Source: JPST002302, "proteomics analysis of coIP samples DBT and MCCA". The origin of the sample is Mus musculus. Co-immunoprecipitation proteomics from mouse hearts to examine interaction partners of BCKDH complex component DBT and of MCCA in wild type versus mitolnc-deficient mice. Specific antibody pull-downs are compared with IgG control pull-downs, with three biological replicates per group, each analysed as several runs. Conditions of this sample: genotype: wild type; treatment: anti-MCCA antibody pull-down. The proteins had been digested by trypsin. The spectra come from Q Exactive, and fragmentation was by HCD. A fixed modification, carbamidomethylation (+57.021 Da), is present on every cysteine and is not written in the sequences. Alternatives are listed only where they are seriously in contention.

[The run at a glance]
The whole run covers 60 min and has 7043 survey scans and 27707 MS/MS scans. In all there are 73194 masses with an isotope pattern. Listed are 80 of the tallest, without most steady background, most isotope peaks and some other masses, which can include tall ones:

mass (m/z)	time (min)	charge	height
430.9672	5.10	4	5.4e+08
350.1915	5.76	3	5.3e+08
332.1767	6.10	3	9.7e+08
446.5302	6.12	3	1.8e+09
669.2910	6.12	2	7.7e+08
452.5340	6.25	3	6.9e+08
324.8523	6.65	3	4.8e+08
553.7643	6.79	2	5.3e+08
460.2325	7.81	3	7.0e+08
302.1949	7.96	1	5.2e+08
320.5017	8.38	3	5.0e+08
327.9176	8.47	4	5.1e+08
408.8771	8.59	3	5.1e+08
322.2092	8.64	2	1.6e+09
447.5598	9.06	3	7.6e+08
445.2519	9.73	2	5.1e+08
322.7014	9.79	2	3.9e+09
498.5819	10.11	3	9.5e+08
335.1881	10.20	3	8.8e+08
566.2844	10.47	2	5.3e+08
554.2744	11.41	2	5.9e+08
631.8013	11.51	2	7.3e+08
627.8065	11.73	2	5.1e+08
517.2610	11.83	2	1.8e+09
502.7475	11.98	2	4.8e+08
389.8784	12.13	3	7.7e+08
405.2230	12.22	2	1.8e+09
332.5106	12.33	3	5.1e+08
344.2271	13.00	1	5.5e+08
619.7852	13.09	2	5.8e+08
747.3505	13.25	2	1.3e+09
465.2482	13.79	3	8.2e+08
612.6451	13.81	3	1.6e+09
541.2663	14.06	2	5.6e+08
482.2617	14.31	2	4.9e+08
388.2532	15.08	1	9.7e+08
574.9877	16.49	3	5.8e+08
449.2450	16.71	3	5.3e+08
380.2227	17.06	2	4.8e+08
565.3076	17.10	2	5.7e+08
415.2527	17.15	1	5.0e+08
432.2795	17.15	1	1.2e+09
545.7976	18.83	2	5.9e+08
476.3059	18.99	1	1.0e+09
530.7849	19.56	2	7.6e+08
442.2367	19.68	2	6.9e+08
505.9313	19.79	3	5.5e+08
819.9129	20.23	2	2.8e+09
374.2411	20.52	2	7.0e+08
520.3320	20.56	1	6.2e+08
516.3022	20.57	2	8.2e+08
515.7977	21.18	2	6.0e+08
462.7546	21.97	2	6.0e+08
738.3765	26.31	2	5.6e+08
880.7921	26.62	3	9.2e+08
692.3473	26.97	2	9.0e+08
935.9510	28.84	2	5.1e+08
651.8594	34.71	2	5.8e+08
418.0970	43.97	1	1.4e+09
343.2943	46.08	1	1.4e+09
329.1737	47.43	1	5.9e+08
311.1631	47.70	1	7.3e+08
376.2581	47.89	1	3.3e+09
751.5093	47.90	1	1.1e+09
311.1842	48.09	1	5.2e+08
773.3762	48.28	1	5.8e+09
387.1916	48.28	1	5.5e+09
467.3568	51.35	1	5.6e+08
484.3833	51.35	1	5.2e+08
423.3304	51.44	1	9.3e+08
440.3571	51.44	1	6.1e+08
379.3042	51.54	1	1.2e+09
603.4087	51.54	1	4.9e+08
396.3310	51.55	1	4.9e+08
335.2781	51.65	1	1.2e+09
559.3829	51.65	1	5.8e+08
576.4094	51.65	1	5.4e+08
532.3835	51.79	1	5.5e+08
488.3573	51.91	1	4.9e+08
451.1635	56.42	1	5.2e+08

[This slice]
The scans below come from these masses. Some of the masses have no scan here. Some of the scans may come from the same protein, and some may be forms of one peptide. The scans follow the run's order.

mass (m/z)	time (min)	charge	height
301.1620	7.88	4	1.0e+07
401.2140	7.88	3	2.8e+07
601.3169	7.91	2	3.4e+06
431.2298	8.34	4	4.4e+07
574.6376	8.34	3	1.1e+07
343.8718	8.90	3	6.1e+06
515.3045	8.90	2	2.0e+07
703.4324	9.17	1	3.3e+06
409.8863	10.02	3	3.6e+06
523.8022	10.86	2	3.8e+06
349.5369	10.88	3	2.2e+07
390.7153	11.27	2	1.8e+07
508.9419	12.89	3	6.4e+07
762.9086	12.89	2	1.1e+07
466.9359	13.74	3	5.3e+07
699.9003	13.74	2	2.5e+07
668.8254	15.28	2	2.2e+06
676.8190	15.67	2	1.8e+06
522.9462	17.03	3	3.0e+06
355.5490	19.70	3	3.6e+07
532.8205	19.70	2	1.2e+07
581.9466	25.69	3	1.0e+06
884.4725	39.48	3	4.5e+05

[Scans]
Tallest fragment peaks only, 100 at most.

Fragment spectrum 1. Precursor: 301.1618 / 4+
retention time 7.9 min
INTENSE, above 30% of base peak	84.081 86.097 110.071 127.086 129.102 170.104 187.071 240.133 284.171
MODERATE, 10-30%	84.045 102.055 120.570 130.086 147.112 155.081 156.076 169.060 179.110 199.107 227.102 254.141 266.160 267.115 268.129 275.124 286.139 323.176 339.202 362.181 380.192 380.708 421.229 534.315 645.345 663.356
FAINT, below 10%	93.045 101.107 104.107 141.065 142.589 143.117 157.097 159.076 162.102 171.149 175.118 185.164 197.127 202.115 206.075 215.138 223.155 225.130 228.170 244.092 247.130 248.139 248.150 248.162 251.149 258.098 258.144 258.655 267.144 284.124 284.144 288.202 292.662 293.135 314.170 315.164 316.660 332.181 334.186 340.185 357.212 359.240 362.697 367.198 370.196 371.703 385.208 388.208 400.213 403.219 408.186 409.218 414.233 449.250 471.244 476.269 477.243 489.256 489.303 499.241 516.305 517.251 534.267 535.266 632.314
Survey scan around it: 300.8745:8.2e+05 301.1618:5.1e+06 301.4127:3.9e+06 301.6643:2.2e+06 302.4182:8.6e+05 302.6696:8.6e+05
Marked peaks:
- 147.112: y1 +K
- 284.171: y2 +H
- 142.589: y2++
- 421.229: y3 +H
- 534.315: y4 +L
- 663.356: y5 +E
- 332.181: y5++
- 380.708: y6++ +P
- 254.141: y6+++
- 409.218: y7++ +G
- 187.071: b2 +EG
- 286.139: b3 +V
- 385.208: b4 +V
- 129.102: y1-H2O
- 130.086: y1-NH3
- 266.160: y2-H2O
- 267.144: y2-NH3
- 403.219: y3-H2O
- 516.305: y4-H2O
- 645.345: y5-H2O
- 323.176: y5-H2O++
- 371.703: y6-H2O++
- 400.213: y7-H2O++
- 169.060: b2-H2O
- 268.129: b3-H2O
- 367.198: b4-H2O
- 102.055: a1
- 159.076: a2
- 258.144: a3
- 357.212: a4
- 284.124: int GPE
- 340.185: int PEL
- 362.181: int ELH-H2O
- 380.192: int ELH
- 388.208: int LHH
- 477.243: int PELH
- 517.251: int ELHH
- 84.045: immonium E-H2O
- 84.081: immonium K-NH3
- 86.097: immonium L/I
- 101.107: immonium K
- 110.071: immonium H
Peptide call: EGVVGPELHHK (prob. 0.99)
Protein: Plectin (Plec, Q9QXS1)

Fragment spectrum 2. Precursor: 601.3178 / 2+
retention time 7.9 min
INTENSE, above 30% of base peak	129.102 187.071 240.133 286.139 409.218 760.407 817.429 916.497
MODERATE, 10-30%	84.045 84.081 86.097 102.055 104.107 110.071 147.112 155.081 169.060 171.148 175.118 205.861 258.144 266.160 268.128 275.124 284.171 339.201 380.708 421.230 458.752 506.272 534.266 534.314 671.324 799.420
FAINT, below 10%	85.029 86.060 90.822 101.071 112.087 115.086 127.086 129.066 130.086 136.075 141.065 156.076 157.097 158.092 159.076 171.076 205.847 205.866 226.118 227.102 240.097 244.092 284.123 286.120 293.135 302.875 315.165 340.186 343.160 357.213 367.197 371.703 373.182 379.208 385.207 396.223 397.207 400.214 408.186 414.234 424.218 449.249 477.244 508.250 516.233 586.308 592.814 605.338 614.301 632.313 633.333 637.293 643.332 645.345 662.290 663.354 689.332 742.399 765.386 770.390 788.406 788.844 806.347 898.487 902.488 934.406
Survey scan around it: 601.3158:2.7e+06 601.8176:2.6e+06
Same neutral mass as scan 1, at another charge and at about the same time. The peaks in common include scan 1's b4, y1, y2, y3, y4, y5, y6++ and y7++.
Marked peaks:
- 147.112: y1 +K
- 284.171: y2 +H
- 421.230: y3 +H
- 534.314: y4 +L
- 663.354: y5 +E
- 760.407: y6 +P
- 380.708: y6++
- 817.429: y7 +G
- 409.218: y7++
- 916.497: y8 +V
- 458.752: y8++
- 187.071: b2 +EG
- 286.139: b3 +V
- 385.207: b4 +V
- 129.102: y1-H2O
- 130.086: y1-NH3
- 266.160: y2-H2O
- 645.345: y5-H2O
- 742.399: y6-H2O
- 371.703: y6-H2O++
- 799.420: y7-H2O
- 400.214: y7-H2O++
- 898.487: y8-H2O
- 169.060: b2-H2O
- 268.128: b3-H2O
- 367.197: b4-H2O
- 424.218: b5-H2O
- 102.055: a1
- 159.076: a2
- 258.144: a3
- 357.213: a4
- 127.086: int GP-CO
- 155.081: int GP
- 157.097: int GV
- 227.102: int PE
- 275.124: int HH
- 284.123: int GPE
- 340.186: int PEL
- 397.207: int GPEL
- 477.244: int PELH
- 614.301: int PELHH
- 84.045: immonium E-H2O
- 84.081: immonium K-NH3
- 86.097: immonium L/I
- 110.071: immonium H
Peptide call: EGVVGPELHHK (prob. 0.99)
Protein: Plectin (Plec, Q9QXS1)

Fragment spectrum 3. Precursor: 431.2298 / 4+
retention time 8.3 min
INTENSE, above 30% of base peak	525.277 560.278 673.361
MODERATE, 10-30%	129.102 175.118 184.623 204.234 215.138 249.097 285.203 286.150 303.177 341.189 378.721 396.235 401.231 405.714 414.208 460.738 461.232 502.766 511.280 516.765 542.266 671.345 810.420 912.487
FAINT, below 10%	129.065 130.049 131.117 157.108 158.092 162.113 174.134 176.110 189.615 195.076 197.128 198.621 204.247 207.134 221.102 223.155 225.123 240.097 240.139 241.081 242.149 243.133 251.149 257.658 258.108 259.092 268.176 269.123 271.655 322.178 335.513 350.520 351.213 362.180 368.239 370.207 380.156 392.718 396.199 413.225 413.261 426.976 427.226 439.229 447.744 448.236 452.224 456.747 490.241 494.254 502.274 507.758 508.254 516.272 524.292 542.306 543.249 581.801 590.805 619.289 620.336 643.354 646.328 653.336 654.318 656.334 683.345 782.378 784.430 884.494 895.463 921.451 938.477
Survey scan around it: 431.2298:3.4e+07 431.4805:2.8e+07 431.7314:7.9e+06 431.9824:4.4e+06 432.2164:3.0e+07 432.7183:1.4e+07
Marked peaks:
- 175.118: y1 +R
- 303.177: y2 +Q
- 560.278: y4 +EQ
- 673.361: y5 +L
- 810.420: y6 +H
- 405.714: y6++
- 938.477: y7 +Q
- 590.805: y9++ +EL
- 285.203: b2 +RK
- 413.261: b3 +Q
- 207.134: b3++
- 542.306: b4 +E
- 271.655: b4++
- 671.345: b5 +E
- 784.430: b6 +L
- 392.718: b6++
- 912.487: b7 +Q
- 456.747: b7++
- 525.277: b8++ +H
- 350.520: b8+++
- 157.108: y1-H2O
- 158.092: y1-NH3
- 286.150: y2-NH3
- 413.225: y3-H2O
- 414.208: y3-NH3
- 542.266: y4-H2O
- 543.249: y4-NH3
- 656.334: y5-NH3
- 921.451: y7-NH3
- 460.738: y7-H2O++
- 461.232: y7-NH3++
- 581.801: y9-H2O++
- 268.176: b2-NH3
- 396.235: b3-NH3
- 198.621: b3-NH3++
- 524.292: b4-H2O
- 653.336: b5-H2O
- 654.318: b5-NH3
- 895.463: b7-NH3
- 447.744: b7-H2O++
- 448.236: b7-NH3++
- 516.272: b8-H2O++
- 516.765: b8-NH3++
- 643.354: a5
- 884.494: a7
- 426.976: precursor-NH3++++
- 215.138: int EL-CO
- 223.155: int HL-CO
- 225.123: int EL-H2O
- 240.097: int QE-H2O
- 241.081: int EE-H2O
- 242.149: int LQ
- 243.133: int EL
- 251.149: int HL
- 258.108: int QE
- 259.092: int EE
- 508.254: int ELQH
- 427.226: precursor-NH3++++ iso1
Peptide call: RKQEELQHLEQQR (prob. 0.99)
Protein: Plectin (Plec, Q9QXS1)

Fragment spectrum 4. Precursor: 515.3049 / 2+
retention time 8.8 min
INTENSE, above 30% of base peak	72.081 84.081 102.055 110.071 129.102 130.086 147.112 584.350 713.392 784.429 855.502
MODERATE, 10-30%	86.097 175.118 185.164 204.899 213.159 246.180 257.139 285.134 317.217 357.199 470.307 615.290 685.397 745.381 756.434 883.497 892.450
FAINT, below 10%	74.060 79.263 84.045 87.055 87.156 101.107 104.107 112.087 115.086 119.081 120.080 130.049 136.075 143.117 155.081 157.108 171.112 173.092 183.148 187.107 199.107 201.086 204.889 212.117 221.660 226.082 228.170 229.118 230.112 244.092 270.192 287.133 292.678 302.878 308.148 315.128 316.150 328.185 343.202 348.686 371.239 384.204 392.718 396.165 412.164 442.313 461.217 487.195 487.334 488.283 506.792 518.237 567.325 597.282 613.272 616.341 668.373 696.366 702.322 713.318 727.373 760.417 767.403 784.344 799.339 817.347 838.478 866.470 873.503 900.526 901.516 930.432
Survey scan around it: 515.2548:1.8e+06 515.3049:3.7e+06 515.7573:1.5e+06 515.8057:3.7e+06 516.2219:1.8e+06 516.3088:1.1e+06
Marked peaks:
- 147.112: y1 +K
- 246.180: y2 +V
- 317.217: y3 +A
- 760.417: y7
- 873.503: y8 +L
- 270.192: b2 +RL
- 371.239: b3 +T
- 470.307: b4 +V
- 584.350: b5 +N
- 292.678: b5++
- 713.392: b6 +E
- 357.199: b6++
- 784.429: b7 +A
- 392.718: b7++
- 883.497: b8 +V
- 129.102: y1-H2O
- 130.086: y1-NH3
- 228.170: y2-H2O
- 567.325: b5-NH3
- 696.366: b6-NH3
- 348.686: b6-NH3++
- 767.403: b7-NH3
- 384.204: b7-NH3++
- 866.470: b8-NH3
- 442.313: a4
- 685.397: a6
- 756.434: a7
- 855.502: a8
- 506.792: precursor-NH3++
- 143.117: int AV-CO
- 171.112: int AV
- 173.092: int EA-CO
- 201.086: int EA
- 226.082: int NE-H2O
- 244.092: int NE
- 315.128: int NEA
- 72.081: immonium V
- 74.060: immonium T
- 84.045: immonium E-H2O
- 84.081: immonium K-NH3
- 86.097: immonium L/I
- 87.055: immonium N
- 101.107: immonium K
- 102.055: immonium E
- 112.087: immonium R-NH3
Peptide call: RLTVNEAVK (prob. 0.99)
Protein: Plectin (Plec, Q9QXS1)
Looks chimeric with: VLDSPGPCGK, charge 2, m/z 515.25; its peaks: b2 213.159, b3 328.185, y4 461.217, y5 518.237, y6 615.290, y7 702.322, y8 817.347, y9 930.432

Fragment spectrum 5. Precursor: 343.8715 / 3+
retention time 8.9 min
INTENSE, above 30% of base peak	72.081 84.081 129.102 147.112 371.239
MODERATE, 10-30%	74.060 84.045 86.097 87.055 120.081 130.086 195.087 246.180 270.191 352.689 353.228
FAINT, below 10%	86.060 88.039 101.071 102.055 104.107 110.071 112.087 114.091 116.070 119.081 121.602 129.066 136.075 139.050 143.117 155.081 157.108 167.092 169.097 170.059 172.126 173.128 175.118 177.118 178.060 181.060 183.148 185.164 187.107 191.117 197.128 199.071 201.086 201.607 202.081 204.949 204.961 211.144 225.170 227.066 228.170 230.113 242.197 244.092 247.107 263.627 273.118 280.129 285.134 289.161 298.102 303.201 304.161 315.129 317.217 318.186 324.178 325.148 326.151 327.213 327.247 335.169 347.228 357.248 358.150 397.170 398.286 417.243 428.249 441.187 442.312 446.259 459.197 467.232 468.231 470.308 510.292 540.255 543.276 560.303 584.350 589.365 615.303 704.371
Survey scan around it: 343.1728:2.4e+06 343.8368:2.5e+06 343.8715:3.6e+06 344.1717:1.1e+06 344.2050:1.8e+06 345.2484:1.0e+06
Same neutral mass as scan 4, at another charge and at about the same time. Recurring here: that scan's b2, b3, b4, b5, y1, y2 and y3.
Marked peaks:
- 147.112: y1 +K
- 74.060: y1++
- 246.180: y2 +V
- 317.217: y3 +A
- 446.259: y4 +E
- 560.303: y5 +N
- 270.191: b2 +RL
- 371.239: b3 +T
- 470.308: b4 +V
- 584.350: b5 +N
- 129.102: y1-H2O
- 130.086: y1-NH3
- 228.170: y2-H2O
- 428.249: y4-H2O
- 543.276: y5-NH3
- 353.228: b3-H2O
- 177.118: b3-H2O++
- 242.197: a2
- 442.312: a4
- 201.086: int EA
- 244.092: int NE
- 315.129: int NEA
- 72.081: immonium V
- 84.045: immonium E-H2O
- 84.081: immonium K-NH3
- 86.097: immonium L/I
- 87.055: immonium N
- 102.055: immonium E
- 112.087: immonium R-NH3
Peptide call: RLTVNEAVK (prob. 0.99)
Protein: Plectin (Plec, Q9QXS1)

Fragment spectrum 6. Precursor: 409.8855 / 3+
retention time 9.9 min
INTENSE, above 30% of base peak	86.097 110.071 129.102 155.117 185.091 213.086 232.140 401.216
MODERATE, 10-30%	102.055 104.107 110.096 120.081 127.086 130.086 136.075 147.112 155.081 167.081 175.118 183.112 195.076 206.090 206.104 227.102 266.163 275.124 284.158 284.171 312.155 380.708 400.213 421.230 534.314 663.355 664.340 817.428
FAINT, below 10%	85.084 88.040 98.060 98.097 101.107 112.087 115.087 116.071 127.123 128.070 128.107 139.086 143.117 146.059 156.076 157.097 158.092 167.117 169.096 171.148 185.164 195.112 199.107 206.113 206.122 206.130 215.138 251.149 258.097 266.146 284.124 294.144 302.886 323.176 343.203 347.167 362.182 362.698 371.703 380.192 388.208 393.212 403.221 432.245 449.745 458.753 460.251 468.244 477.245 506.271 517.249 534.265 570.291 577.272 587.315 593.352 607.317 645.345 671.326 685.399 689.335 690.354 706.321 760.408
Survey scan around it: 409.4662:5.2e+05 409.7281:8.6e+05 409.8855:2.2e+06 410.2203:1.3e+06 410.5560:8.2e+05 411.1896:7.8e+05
Against scan 2, this peptide measures about 26.01 Da heavier. Recurring here: scan 2's y2, y3, y4, y5, y6, y6++, y7 and y8++. Shifted by that mass: scan 2's b2 to 213.086, b3 to 312.155.
Marked peaks:
- 147.112: y1 +K
- 284.171: y2 +H
- 421.230: y3 +H
- 534.314: y4 +L
- 663.355: y5 +E
- 760.408: y6 +P
- 380.708: y6++
- 817.428: y7 +G
- 458.753: y8++ +V
- 213.086: b2 +[Delta:H(2)C(2)]-EG
- 312.155: b3 +V
- 468.244: b5 +VG
- 129.102: y1-H2O
- 130.086: y1-NH3
- 266.163: y2-H2O
- 403.221: y3-H2O
- 645.345: y5-H2O
- 323.176: y5-H2O++
- 371.703: y6-H2O++
- 400.213: y7-H2O++
- 449.745: y8-H2O++
- 195.076: b2-H2O
- 294.144: b3-H2O
- 393.212: b4-H2O
- 128.070: a1
- 185.091: a2
- 284.158: a3
- 127.086: int GP-CO
- 155.081: int GP
- 157.097: int GV
- 199.107: int PE-CO
- 227.102: int PE
- 251.149: int LH
- 275.124: int HH
- 284.124: int GPE
- 362.182: int ELH-H2O
- 380.192: int ELH
- 388.208: int LHH
- 477.245: int PELH
- 517.249: int ELHH
- 86.097: immonium L/I
- 101.107: immonium K
- 102.055: immonium E
- 110.071: immonium H
Peptide call: [Delta:H(2)C(2)]-EGVVGPELHHK (prob. 0.75); alternatively another sequence or form (prob. 0.25)
Protein: Plectin (Plec, Q9QXS1), if the peptide is right

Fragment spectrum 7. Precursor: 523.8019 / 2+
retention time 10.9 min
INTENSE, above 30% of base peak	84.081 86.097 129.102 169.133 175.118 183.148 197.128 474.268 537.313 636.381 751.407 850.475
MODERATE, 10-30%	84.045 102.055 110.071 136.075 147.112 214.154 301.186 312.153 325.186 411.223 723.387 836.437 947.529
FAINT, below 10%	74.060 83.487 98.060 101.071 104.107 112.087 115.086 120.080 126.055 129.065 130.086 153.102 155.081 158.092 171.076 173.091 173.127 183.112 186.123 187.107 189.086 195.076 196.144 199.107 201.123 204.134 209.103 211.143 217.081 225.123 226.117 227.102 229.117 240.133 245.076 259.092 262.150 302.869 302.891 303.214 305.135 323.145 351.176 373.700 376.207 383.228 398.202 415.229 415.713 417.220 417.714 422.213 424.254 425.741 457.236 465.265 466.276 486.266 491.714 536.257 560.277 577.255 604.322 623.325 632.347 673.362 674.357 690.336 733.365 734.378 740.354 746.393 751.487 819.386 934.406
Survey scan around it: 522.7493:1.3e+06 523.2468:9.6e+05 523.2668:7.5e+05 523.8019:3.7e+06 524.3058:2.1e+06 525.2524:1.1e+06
Marked peaks:
- 175.118: y1 +R
- 303.214: y2 +K
- 466.276: y3 +Y
- 537.313: y4 +A
- 636.381: y5 +V
- 751.407: y6 +D
- 376.207: y6++
- 850.475: y7 +V
- 425.741: y7++
- 947.529: y8 +P
- 474.268: y8++
- 197.128: b2 +VP
- 411.223: b4 +VD
- 158.092: y1-NH3
- 734.378: y6-NH3
- 465.265: y8-H2O++
- 169.133: a2
- 383.228: a4
- 312.153: int PVD
- 84.081: immonium K-NH3
- 112.087: immonium R-NH3
- 136.075: immonium Y
Peptide call: VPVDVAYKR (prob. 0.99)
Protein: Plectin (Plec, Q9QXS1)

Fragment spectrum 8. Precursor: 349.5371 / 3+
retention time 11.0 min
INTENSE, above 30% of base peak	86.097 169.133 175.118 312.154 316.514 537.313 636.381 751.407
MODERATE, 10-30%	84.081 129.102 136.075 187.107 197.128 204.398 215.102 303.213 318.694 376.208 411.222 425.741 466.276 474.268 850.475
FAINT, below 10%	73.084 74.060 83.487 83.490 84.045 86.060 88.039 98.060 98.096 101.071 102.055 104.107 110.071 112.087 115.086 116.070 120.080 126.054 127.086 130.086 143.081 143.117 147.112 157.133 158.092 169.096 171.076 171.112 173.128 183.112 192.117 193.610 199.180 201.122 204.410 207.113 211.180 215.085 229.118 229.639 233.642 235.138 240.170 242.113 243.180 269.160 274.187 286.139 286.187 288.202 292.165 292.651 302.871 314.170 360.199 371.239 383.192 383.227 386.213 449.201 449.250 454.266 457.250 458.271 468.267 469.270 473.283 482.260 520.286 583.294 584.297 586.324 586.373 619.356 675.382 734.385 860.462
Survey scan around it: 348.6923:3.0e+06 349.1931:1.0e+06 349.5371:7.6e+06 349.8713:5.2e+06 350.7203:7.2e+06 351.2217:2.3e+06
The same neutral mass as scan 7, at another charge and at about the same time. The peaks in common include scan 7's y3, y4, y5, y6, y6++, y7, y7++ and y8++.
Marked peaks:
- 175.118: y1 +R
- 303.213: y2 +K
- 466.276: y3 +Y
- 233.642: y3++
- 537.313: y4 +A
- 269.160: y4++
- 636.381: y5 +V
- 318.694: y5++
- 751.407: y6 +D
- 376.208: y6++
- 850.475: y7 +V
- 425.741: y7++
- 474.268: y8++ +P
- 316.514: y8+++
- 197.128: b2 +VP
- 411.222: b4 +VD
- 158.092: y1-NH3
- 286.187: y2-NH3
- 449.250: y3-NH3
- 520.286: y4-NH3
- 619.356: y5-NH3
- 734.385: y6-NH3
- 169.133: a2
- 383.227: a4
- 143.117: int VA-CO
- 171.112: int VA
- 187.107: int VD-CO
- 215.102: int VD
- 286.139: int DVA
- 292.165: int YK
- 312.154: int PVD
- 314.170: int VDV
- 449.201: int DVAY
- 482.260: int PVDVA
- 84.081: immonium K-NH3
- 88.039: immonium D
- 112.087: immonium R-NH3
- 136.075: immonium Y
Peptide call: VPVDVAYKR (prob. 0.99)
Protein: Plectin (Plec, Q9QXS1)

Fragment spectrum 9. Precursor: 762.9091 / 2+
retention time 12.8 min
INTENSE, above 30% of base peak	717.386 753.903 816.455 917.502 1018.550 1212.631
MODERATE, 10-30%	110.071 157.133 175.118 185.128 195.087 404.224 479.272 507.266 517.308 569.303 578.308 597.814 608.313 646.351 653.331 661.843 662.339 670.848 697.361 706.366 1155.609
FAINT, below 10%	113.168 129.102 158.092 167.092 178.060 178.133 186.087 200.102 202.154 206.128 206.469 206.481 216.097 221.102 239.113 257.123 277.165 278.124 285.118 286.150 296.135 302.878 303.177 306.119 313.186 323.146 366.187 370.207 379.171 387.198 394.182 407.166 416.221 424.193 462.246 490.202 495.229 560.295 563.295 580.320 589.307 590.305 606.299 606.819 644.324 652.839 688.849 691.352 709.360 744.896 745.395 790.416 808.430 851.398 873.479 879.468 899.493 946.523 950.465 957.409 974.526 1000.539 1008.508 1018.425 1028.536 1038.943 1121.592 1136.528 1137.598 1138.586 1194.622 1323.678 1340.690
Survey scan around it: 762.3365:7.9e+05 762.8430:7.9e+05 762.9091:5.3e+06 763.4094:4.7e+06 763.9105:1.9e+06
Marked peaks:
- 175.118: y1 +R
- 303.177: y2 +Q
- 404.224: y3 +T
- 517.308: y4 +L
- 646.351: y5 +E
- 717.386: y6 +A
- 816.455: y7 +V
- 917.502: y8 +T
- 1018.550: y9 +T
- 1155.609: y10 +H
- 578.308: y10++
- 1212.631: y11 +G
- 606.819: y11++
- 1340.690: y12 +Q
- 670.848: y12++
- 706.366: y13++ +A
- 185.128: b2 +LA
- 313.186: b3 +Q
- 370.207: b4 +G
- 507.266: b5 +H
- 608.313: b6 +T
- 709.360: b7 +T
- 808.430: b8 +V
- 879.468: b9 +A
- 1008.508: b10 +E
- 1121.592: b11 +L
- 158.092: y1-NH3
- 286.150: y2-NH3
- 387.198: y3-NH3
- 899.493: y8-H2O
- 1000.539: y9-H2O
- 1137.598: y10-H2O
- 1138.586: y10-NH3
- 569.303: y10-H2O++
- 1194.622: y11-H2O
- 597.814: y11-H2O++
- 661.843: y12-H2O++
- 662.339: y12-NH3++
- 697.361: y13-H2O++
- 590.305: b6-H2O
- 691.352: b7-H2O
- 790.416: b8-H2O
- 157.133: a2
- 479.272: a5
- 580.320: a6
- 753.903: precursor-H2O++
- 167.092: int GH-CO
- 186.087: int QG
- 195.087: int GH
- 200.102: int AQ
- 221.102: int HT-H2O
- 239.113: int HT
- 257.123: int AQG
- 278.124: int GHT-H2O
- 296.135: int GHT
- 323.146: int QGH
- 394.182: int AQGH
- 424.193: int QGHT
- 110.071: immonium H
Peptide call: LAQGHTTVAELTQR (prob. 0.99)
Protein: Plectin (Plec, Q9QXS1)

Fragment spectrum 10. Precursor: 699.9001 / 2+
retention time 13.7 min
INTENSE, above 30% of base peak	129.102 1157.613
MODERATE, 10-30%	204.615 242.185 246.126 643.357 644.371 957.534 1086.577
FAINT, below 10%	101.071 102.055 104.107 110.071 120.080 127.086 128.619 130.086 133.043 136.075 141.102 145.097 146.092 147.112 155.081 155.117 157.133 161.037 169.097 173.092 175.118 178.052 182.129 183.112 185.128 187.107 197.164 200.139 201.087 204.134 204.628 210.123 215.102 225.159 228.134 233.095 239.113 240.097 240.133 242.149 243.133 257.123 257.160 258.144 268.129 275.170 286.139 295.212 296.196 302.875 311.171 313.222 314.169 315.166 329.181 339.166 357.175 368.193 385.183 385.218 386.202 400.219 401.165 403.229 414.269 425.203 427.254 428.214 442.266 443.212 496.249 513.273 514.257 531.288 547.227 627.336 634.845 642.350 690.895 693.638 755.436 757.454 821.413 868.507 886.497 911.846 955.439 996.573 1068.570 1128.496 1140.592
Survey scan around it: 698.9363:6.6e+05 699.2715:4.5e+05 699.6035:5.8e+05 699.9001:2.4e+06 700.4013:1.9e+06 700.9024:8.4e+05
Marked peaks:
- 147.112: y1 +K
- 275.170: y2 +Q
- 403.229: y3 +Q
- 531.288: y4 +Q
- 644.371: y5 +L
- 757.454: y6 +L
- 886.497: y7 +E
- 957.534: y8 +A
- 1086.577: y9 +E
- 1157.613: y10 +A
- 643.357: y11++ +K
- 242.185: b2 +LK
- 313.222: b3 +A
- 442.266: b4 +E
- 642.350: b6 +AE
- 868.507: b8 +LL
- 996.573: b9 +Q
- 129.102: y1-H2O
- 130.086: y1-NH3
- 257.160: y2-H2O
- 258.144: y2-NH3
- 385.218: y3-H2O
- 386.202: y3-NH3
- 513.273: y4-H2O
- 514.257: y4-NH3
- 1068.570: y9-H2O
- 1140.592: y10-NH3
- 634.845: y11-NH3++
- 225.159: b2-NH3
- 295.212: b3-H2O
- 296.196: b3-NH3
- 414.269: a4
- 690.895: precursor-H2O++
- 173.092: int AE-CO
- 200.139: int KA
- 201.087: int AE
- 242.149: int LQ
- 243.133: int EL
- 257.123: int QQ
- 311.171: int KAE-H2O
- 314.169: int AEL
- 329.181: int KAE
- 385.183: int QQQ
- 400.219: int KAEA
- 401.165: int AEAE
- 427.254: int AELL
- 443.212: int EAEL
- 101.071: immonium Q
- 102.055: immonium E
Peptide call: LKAEAELLQQQK (prob. 0.99)
Protein: Plectin (Plec, Q9QXS1)

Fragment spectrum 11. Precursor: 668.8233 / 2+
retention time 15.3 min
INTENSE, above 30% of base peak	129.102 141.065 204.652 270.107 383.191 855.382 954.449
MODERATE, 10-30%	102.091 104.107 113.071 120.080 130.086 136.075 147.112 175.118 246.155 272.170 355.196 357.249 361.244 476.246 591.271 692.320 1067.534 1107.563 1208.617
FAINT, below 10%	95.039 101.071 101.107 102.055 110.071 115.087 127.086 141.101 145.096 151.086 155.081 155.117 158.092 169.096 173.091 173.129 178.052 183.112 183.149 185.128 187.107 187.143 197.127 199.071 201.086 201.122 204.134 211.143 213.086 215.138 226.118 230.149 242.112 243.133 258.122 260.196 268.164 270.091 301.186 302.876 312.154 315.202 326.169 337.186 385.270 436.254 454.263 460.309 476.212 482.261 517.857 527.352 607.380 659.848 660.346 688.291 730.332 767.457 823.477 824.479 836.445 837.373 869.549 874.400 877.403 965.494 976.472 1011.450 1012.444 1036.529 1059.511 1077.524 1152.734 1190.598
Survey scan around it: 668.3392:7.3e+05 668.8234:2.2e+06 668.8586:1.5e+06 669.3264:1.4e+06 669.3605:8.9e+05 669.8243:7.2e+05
Marked peaks:
- 175.118: y1 +R
- 246.155: y2 +A
- 476.246: y4 +TE
- 591.271: y5 +D
- 692.320: y6 +T
- 855.382: y7 +Y
- 954.449: y8 +V
- 1067.534: y9 +L
- 141.065: b2 +[Delta:H(2)C(2)]-GG
- 270.107: b3 +E
- 383.191: b4 +L
- 482.261: b5 +V
- 158.092: y1-NH3
- 837.373: y7-H2O
- 113.071: a2
- 242.112: a3
- 355.196: a4
- 454.263: a5
- 173.091: int EA-CO
- 201.086: int EA
- 215.138: int EL-CO
- 243.133: int EL
- 102.055: immonium E
- 136.075: immonium Y
Peptide call: [Delta:H(2)C(2)]-GGELVYTDTEAR (prob. 0.85); alternatively another sequence or form (prob. 0.15)
Protein: Plectin (Plec, Q9QXS1)

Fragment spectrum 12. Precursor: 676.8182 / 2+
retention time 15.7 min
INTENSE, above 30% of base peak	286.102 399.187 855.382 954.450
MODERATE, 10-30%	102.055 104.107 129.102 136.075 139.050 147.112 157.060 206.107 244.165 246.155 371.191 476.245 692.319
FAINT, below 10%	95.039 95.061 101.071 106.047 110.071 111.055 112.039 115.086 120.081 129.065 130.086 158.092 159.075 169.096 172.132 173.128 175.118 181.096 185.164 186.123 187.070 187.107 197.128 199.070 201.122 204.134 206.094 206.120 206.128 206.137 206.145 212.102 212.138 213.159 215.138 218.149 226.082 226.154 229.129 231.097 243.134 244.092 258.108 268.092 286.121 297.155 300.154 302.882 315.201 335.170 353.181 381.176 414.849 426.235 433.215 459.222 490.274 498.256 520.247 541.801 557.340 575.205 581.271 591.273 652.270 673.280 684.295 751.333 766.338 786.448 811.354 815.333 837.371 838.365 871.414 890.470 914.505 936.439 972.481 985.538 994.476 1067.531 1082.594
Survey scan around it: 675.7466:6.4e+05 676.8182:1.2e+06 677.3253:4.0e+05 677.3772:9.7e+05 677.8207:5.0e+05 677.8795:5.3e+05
Relative to scan 11, this peptide measures about 15.99 Da heavier. Shared peaks include scan 11's y1, y2, y4, y5, y6, y7, y8 and y9. Shifted by that mass: that scan's b2 to 157.060, b3 to 286.102, b4 to 399.187, b5 to 498.256.
Marked peaks:
- 175.118: y1 +R
- 246.155: y2 +A
- 476.245: y4 +TE
- 591.273: y5 +D
- 692.319: y6 +T
- 855.382: y7 +Y
- 954.450: y8 +V
- 1067.531: y9 +L
- 157.060: b2 +[Acetyl]-GG
- 286.102: b3 +E
- 399.187: b4 +L
- 498.256: b5 +V
- 158.092: y1-NH3
- 229.129: y2-NH3
- 459.222: y4-NH3
- 837.371: y7-H2O
- 936.439: y8-H2O
- 139.050: b2-H2O
- 268.092: b3-H2O
- 381.176: b4-H2O
- 129.065: a2
- 258.108: a3
- 371.191: a4
- 159.075: int GE-CO
- 185.164: int LV-CO
- 187.070: int GE
- 213.159: int LV
- 215.138: int EL-CO
- 231.097: int TE
- 243.134: int EL
- 300.154: int GEL
- 102.055: immonium E
- 136.075: immonium Y
Peptide call: [Acetyl]-GGELVYTDTEAR (prob. 0.85); alternatively another sequence or form (prob. 0.15)
Protein: Plectin (Plec, Q9QXS1)

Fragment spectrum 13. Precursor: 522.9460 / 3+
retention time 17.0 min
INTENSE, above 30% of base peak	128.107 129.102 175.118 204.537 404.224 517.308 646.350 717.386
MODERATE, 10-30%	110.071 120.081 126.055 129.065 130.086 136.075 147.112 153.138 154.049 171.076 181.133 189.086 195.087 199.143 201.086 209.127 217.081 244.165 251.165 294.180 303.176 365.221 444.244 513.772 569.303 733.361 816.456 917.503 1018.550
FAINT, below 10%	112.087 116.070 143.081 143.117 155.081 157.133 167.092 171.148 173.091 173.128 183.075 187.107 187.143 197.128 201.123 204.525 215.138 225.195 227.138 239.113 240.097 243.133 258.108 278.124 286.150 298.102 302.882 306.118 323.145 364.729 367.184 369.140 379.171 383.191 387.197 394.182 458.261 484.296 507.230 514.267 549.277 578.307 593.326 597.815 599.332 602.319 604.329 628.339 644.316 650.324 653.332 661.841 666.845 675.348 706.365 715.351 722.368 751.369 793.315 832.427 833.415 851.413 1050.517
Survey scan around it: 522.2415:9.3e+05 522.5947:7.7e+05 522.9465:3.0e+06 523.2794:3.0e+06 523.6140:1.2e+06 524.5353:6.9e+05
Relative to scan 9, this peptide measures about 42.01 Da heavier. The peaks in common include that scan's y4, y5, y6, y7, y8, y9, y10++ and y13++. Moved by the same mass: scan 9's b2 to 227.138, b5 to 549.277, b6 to 650.324, b7 to 751.369, b10 to 1050.517.
Marked peaks:
- 175.118: y1 +R
- 303.176: y2 +Q
- 404.224: y3 +T
- 517.308: y4 +L
- 646.350: y5 +E
- 717.386: y6 +A
- 816.456: y7 +V
- 917.503: y8 +T
- 1018.550: y9 +T
- 578.307: y10++ +H
- 706.365: y13++ +AQG
- 227.138: b2 +[Acetyl]-LA
- 549.277: b5 +QGH
- 650.324: b6 +T
- 751.369: b7 +T
- 1050.517: b10 +VAE
- 286.150: y2-NH3
- 387.197: y3-NH3
- 628.339: y5-H2O
- 569.303: y10-H2O++
- 597.815: y11-H2O++
- 661.841: y12-H2O++
- 209.127: b2-H2O
- 733.361: b7-H2O
- 367.184: b7-H2O++
- 832.427: b8-H2O
- 833.415: b8-NH3
- 128.107: a1
- 199.143: a2
- 167.092: int GH-CO
- 173.091: int AE-CO
- 173.128: int TV-CO
- 183.075: int AE-H2O
- 187.143: int LT-CO
- 195.087: int GH
- 197.128: int LT-H2O
- 201.086: int AE
- 201.123: int TV
- 215.138: int LT
- 239.113: int HT
- 243.133: int EL
- 323.145: int QGH
- 394.182: int AQGH
- 110.071: immonium H
- 112.087: immonium R-NH3
Peptide call: [Acetyl]-LAQGHTTVAELTQR (prob. 0.85); alternatively another sequence or form (prob. 0.15)
Protein: Plectin (Plec, Q9QXS1)

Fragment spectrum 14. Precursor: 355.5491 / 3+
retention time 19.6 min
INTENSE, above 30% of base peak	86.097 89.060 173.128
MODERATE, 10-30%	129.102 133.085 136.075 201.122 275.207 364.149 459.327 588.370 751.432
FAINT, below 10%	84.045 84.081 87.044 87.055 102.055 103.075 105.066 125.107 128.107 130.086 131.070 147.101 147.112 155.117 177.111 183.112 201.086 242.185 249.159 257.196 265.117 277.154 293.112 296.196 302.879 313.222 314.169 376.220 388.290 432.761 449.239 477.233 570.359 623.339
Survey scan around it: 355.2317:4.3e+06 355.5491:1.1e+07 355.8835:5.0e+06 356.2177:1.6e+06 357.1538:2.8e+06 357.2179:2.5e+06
Marked peaks:
- 147.112: y1 +K
- 275.207: y2 +K
- 388.290: y3 +L
- 459.327: y4 +A
- 588.370: y5 +E
- 751.432: y6 +Y
- 376.220: y6++
- 432.761: y7++ +I
- 201.122: b2 +LS
- 129.102: y1-H2O
- 130.086: y1-NH3
- 257.196: y2-H2O
- 570.359: y5-H2O
- 183.112: b2-H2O
- 296.196: b3-H2O
- 173.128: a2
- 201.086: int EA
- 242.185: int LK
- 249.159: int IY-CO
- 265.117: int YE-CO
- 277.154: int IY
- 293.112: int YE
- 313.222: int ALK
- 314.169: int EAL
- 364.149: int YEA
- 477.233: int IYEA
- 84.045: immonium E-H2O
- 84.081: immonium K-NH3
- 86.097: immonium L/I
- 102.055: immonium E
- 136.075: immonium Y
Peptide call: LSIYEALKK (prob. 0.99)
Protein: Plectin (Plec, Q9QXS1)

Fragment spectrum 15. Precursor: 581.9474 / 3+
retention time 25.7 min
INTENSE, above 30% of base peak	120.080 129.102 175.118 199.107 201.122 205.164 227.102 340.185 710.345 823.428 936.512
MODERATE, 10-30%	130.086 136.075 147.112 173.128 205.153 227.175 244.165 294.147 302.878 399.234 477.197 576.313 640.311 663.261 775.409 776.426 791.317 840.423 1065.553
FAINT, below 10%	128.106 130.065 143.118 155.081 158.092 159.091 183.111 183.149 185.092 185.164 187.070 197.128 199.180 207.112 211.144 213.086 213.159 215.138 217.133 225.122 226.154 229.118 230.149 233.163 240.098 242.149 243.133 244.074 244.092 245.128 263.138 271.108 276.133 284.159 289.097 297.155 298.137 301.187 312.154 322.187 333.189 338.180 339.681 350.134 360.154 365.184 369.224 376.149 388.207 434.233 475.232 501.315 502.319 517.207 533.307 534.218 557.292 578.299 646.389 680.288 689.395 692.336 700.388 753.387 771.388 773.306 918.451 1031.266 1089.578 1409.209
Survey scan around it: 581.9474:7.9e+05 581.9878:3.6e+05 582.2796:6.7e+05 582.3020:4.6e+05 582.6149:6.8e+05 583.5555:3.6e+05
Marked peaks:
- 147.112: y1 +K
- 294.147: y2 +M[Oxidation]
- 365.184: y3 +A
- 640.311: y5 +FQ
- 753.387: y6 +L
- 840.423: y7 +S
- 213.086: b2 +DP
- 376.149: b3 +Y
- 477.197: b4 +T
- 534.218: b5 +G
- 663.261: b6 +E
- 791.317: b7 +Q
- 129.102: y1-H2O
- 130.086: y1-NH3
- 230.149: y2-CH4SO
- 301.187: y3-CH4SO
- 475.232: y4-H2O
- 576.313: y5-CH4SO
- 689.395: y6-CH4SO
- 776.426: y7-CH4SO
- 773.306: b7-H2O
- 185.092: a2
- 120.080: immonium F
- 136.075: immonium Y
Peptide call: DPYTGEQISLFQAM[Oxidation]K (prob. 0.99)
Protein: Plectin (Plec, Q9QXS1)

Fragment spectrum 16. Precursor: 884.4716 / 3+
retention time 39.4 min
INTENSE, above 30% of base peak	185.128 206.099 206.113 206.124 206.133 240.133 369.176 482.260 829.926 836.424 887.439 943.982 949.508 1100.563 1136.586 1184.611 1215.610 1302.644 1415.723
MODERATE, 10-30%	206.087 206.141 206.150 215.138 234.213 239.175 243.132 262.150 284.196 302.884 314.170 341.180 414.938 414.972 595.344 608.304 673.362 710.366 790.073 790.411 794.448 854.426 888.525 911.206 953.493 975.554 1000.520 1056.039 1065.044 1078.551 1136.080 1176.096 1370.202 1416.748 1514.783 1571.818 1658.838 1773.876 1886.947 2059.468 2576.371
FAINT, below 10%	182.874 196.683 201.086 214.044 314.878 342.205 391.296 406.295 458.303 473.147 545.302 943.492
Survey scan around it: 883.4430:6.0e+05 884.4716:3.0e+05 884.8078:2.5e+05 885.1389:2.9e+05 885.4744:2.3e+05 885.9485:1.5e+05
Marked peaks:
- 545.302: y4
- 673.362: y5 +Q
- 836.424: y6 +Y
- 949.508: y7 +L
- 1078.551: y8 +E
- 1215.610: y9 +H
- 608.304: y9++
- 1302.644: y10 +S
- 1415.723: y11 +I
- 1514.783: y12 +V
- 1571.818: y13 +G
- 1658.838: y14 +S
- 829.926: y14++
- 1773.876: y15 +D
- 887.439: y15++
- 1886.947: y16 +L
- 943.982: y16++
- 1000.520: y17++ +L
- 1065.044: y18++ +E
- 1100.563: y19++ +A
- 1136.080: y20++ +A
- 1184.611: y21++ +P
- 790.073: y21+++
- 185.128: b2 +AL
- 284.196: b3 +V
- 1056.039: y18-H2O++
- 1176.096: y21-NH3++
- 975.554: b10-H2O
- 201.086: int AE
- 215.138: int EL-CO
- 240.133: int PAA
- 243.132: int EL
- 314.170: int AEL
- 369.176: int PAAE
- 482.260: int PAAEL
- 595.344: int PAAELL
- 790.411: y21+++ iso1
- 1136.586: y20++ iso1
Peptide call: ALVPAAELLDSGVISHELYQQLQ[Deamidated]R (prob. 0.55); alternatively ALVPAAELLDSGVISHELYQQ[Deamidated]LQR (prob. 0.40)
Protein: Plectin (Plec, Q9QXS1)

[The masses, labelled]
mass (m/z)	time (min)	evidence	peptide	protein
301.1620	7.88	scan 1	EGVVGPELHHK	Plec
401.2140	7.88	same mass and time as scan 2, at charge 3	EGVVGPELHHK	Plec
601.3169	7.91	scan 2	EGVVGPELHHK	Plec
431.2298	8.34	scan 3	RKQEELQHLEQQR	Plec
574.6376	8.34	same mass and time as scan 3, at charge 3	RKQEELQHLEQQR	Plec
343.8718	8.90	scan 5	RLTVNEAVK	Plec
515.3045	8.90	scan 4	RLTVNEAVK	Plec
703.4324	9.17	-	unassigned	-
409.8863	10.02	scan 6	[Delta:H(2)C(2)]-EGVVGPELHHK (uncertain)	Plec, if the peptide is right
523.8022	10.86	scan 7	VPVDVAYKR	Plec
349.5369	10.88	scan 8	VPVDVAYKR	Plec
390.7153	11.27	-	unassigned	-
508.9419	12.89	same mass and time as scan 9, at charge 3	LAQGHTTVAELTQR	Plec
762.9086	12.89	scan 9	LAQGHTTVAELTQR	Plec
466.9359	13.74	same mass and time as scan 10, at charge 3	LKAEAELLQQQK	Plec
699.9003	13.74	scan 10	LKAEAELLQQQK	Plec
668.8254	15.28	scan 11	[Delta:H(2)C(2)]-GGELVYTDTEAR	Plec
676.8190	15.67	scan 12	[Acetyl]-GGELVYTDTEAR	Plec
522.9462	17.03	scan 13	[Acetyl]-LAQGHTTVAELTQR	Plec
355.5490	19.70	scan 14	LSIYEALKK	Plec
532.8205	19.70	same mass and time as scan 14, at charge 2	LSIYEALKK	Plec
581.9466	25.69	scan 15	DPYTGEQISLFQAM[Oxidation]K	Plec
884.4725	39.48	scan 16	ALVPAAELLDSGVISHELYQQLQ[Deamidated]R (site uncertain)	Plec

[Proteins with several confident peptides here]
- Scans 1, 2, 3, 4, 5, 7, 8, 9, 10, 11, 12, 13, 14, 15 and 16: 10 peptides of Plectin (Plec, Q9QXS1). These scans cover residues 2470-2481, 2713-2725, 2816-2829, 2891-2910, 2923-2937, 2968-2976, 3035-3046, 3123-3146 and 3182-3190 of its 4691 residues. Scan 6 may belong here too.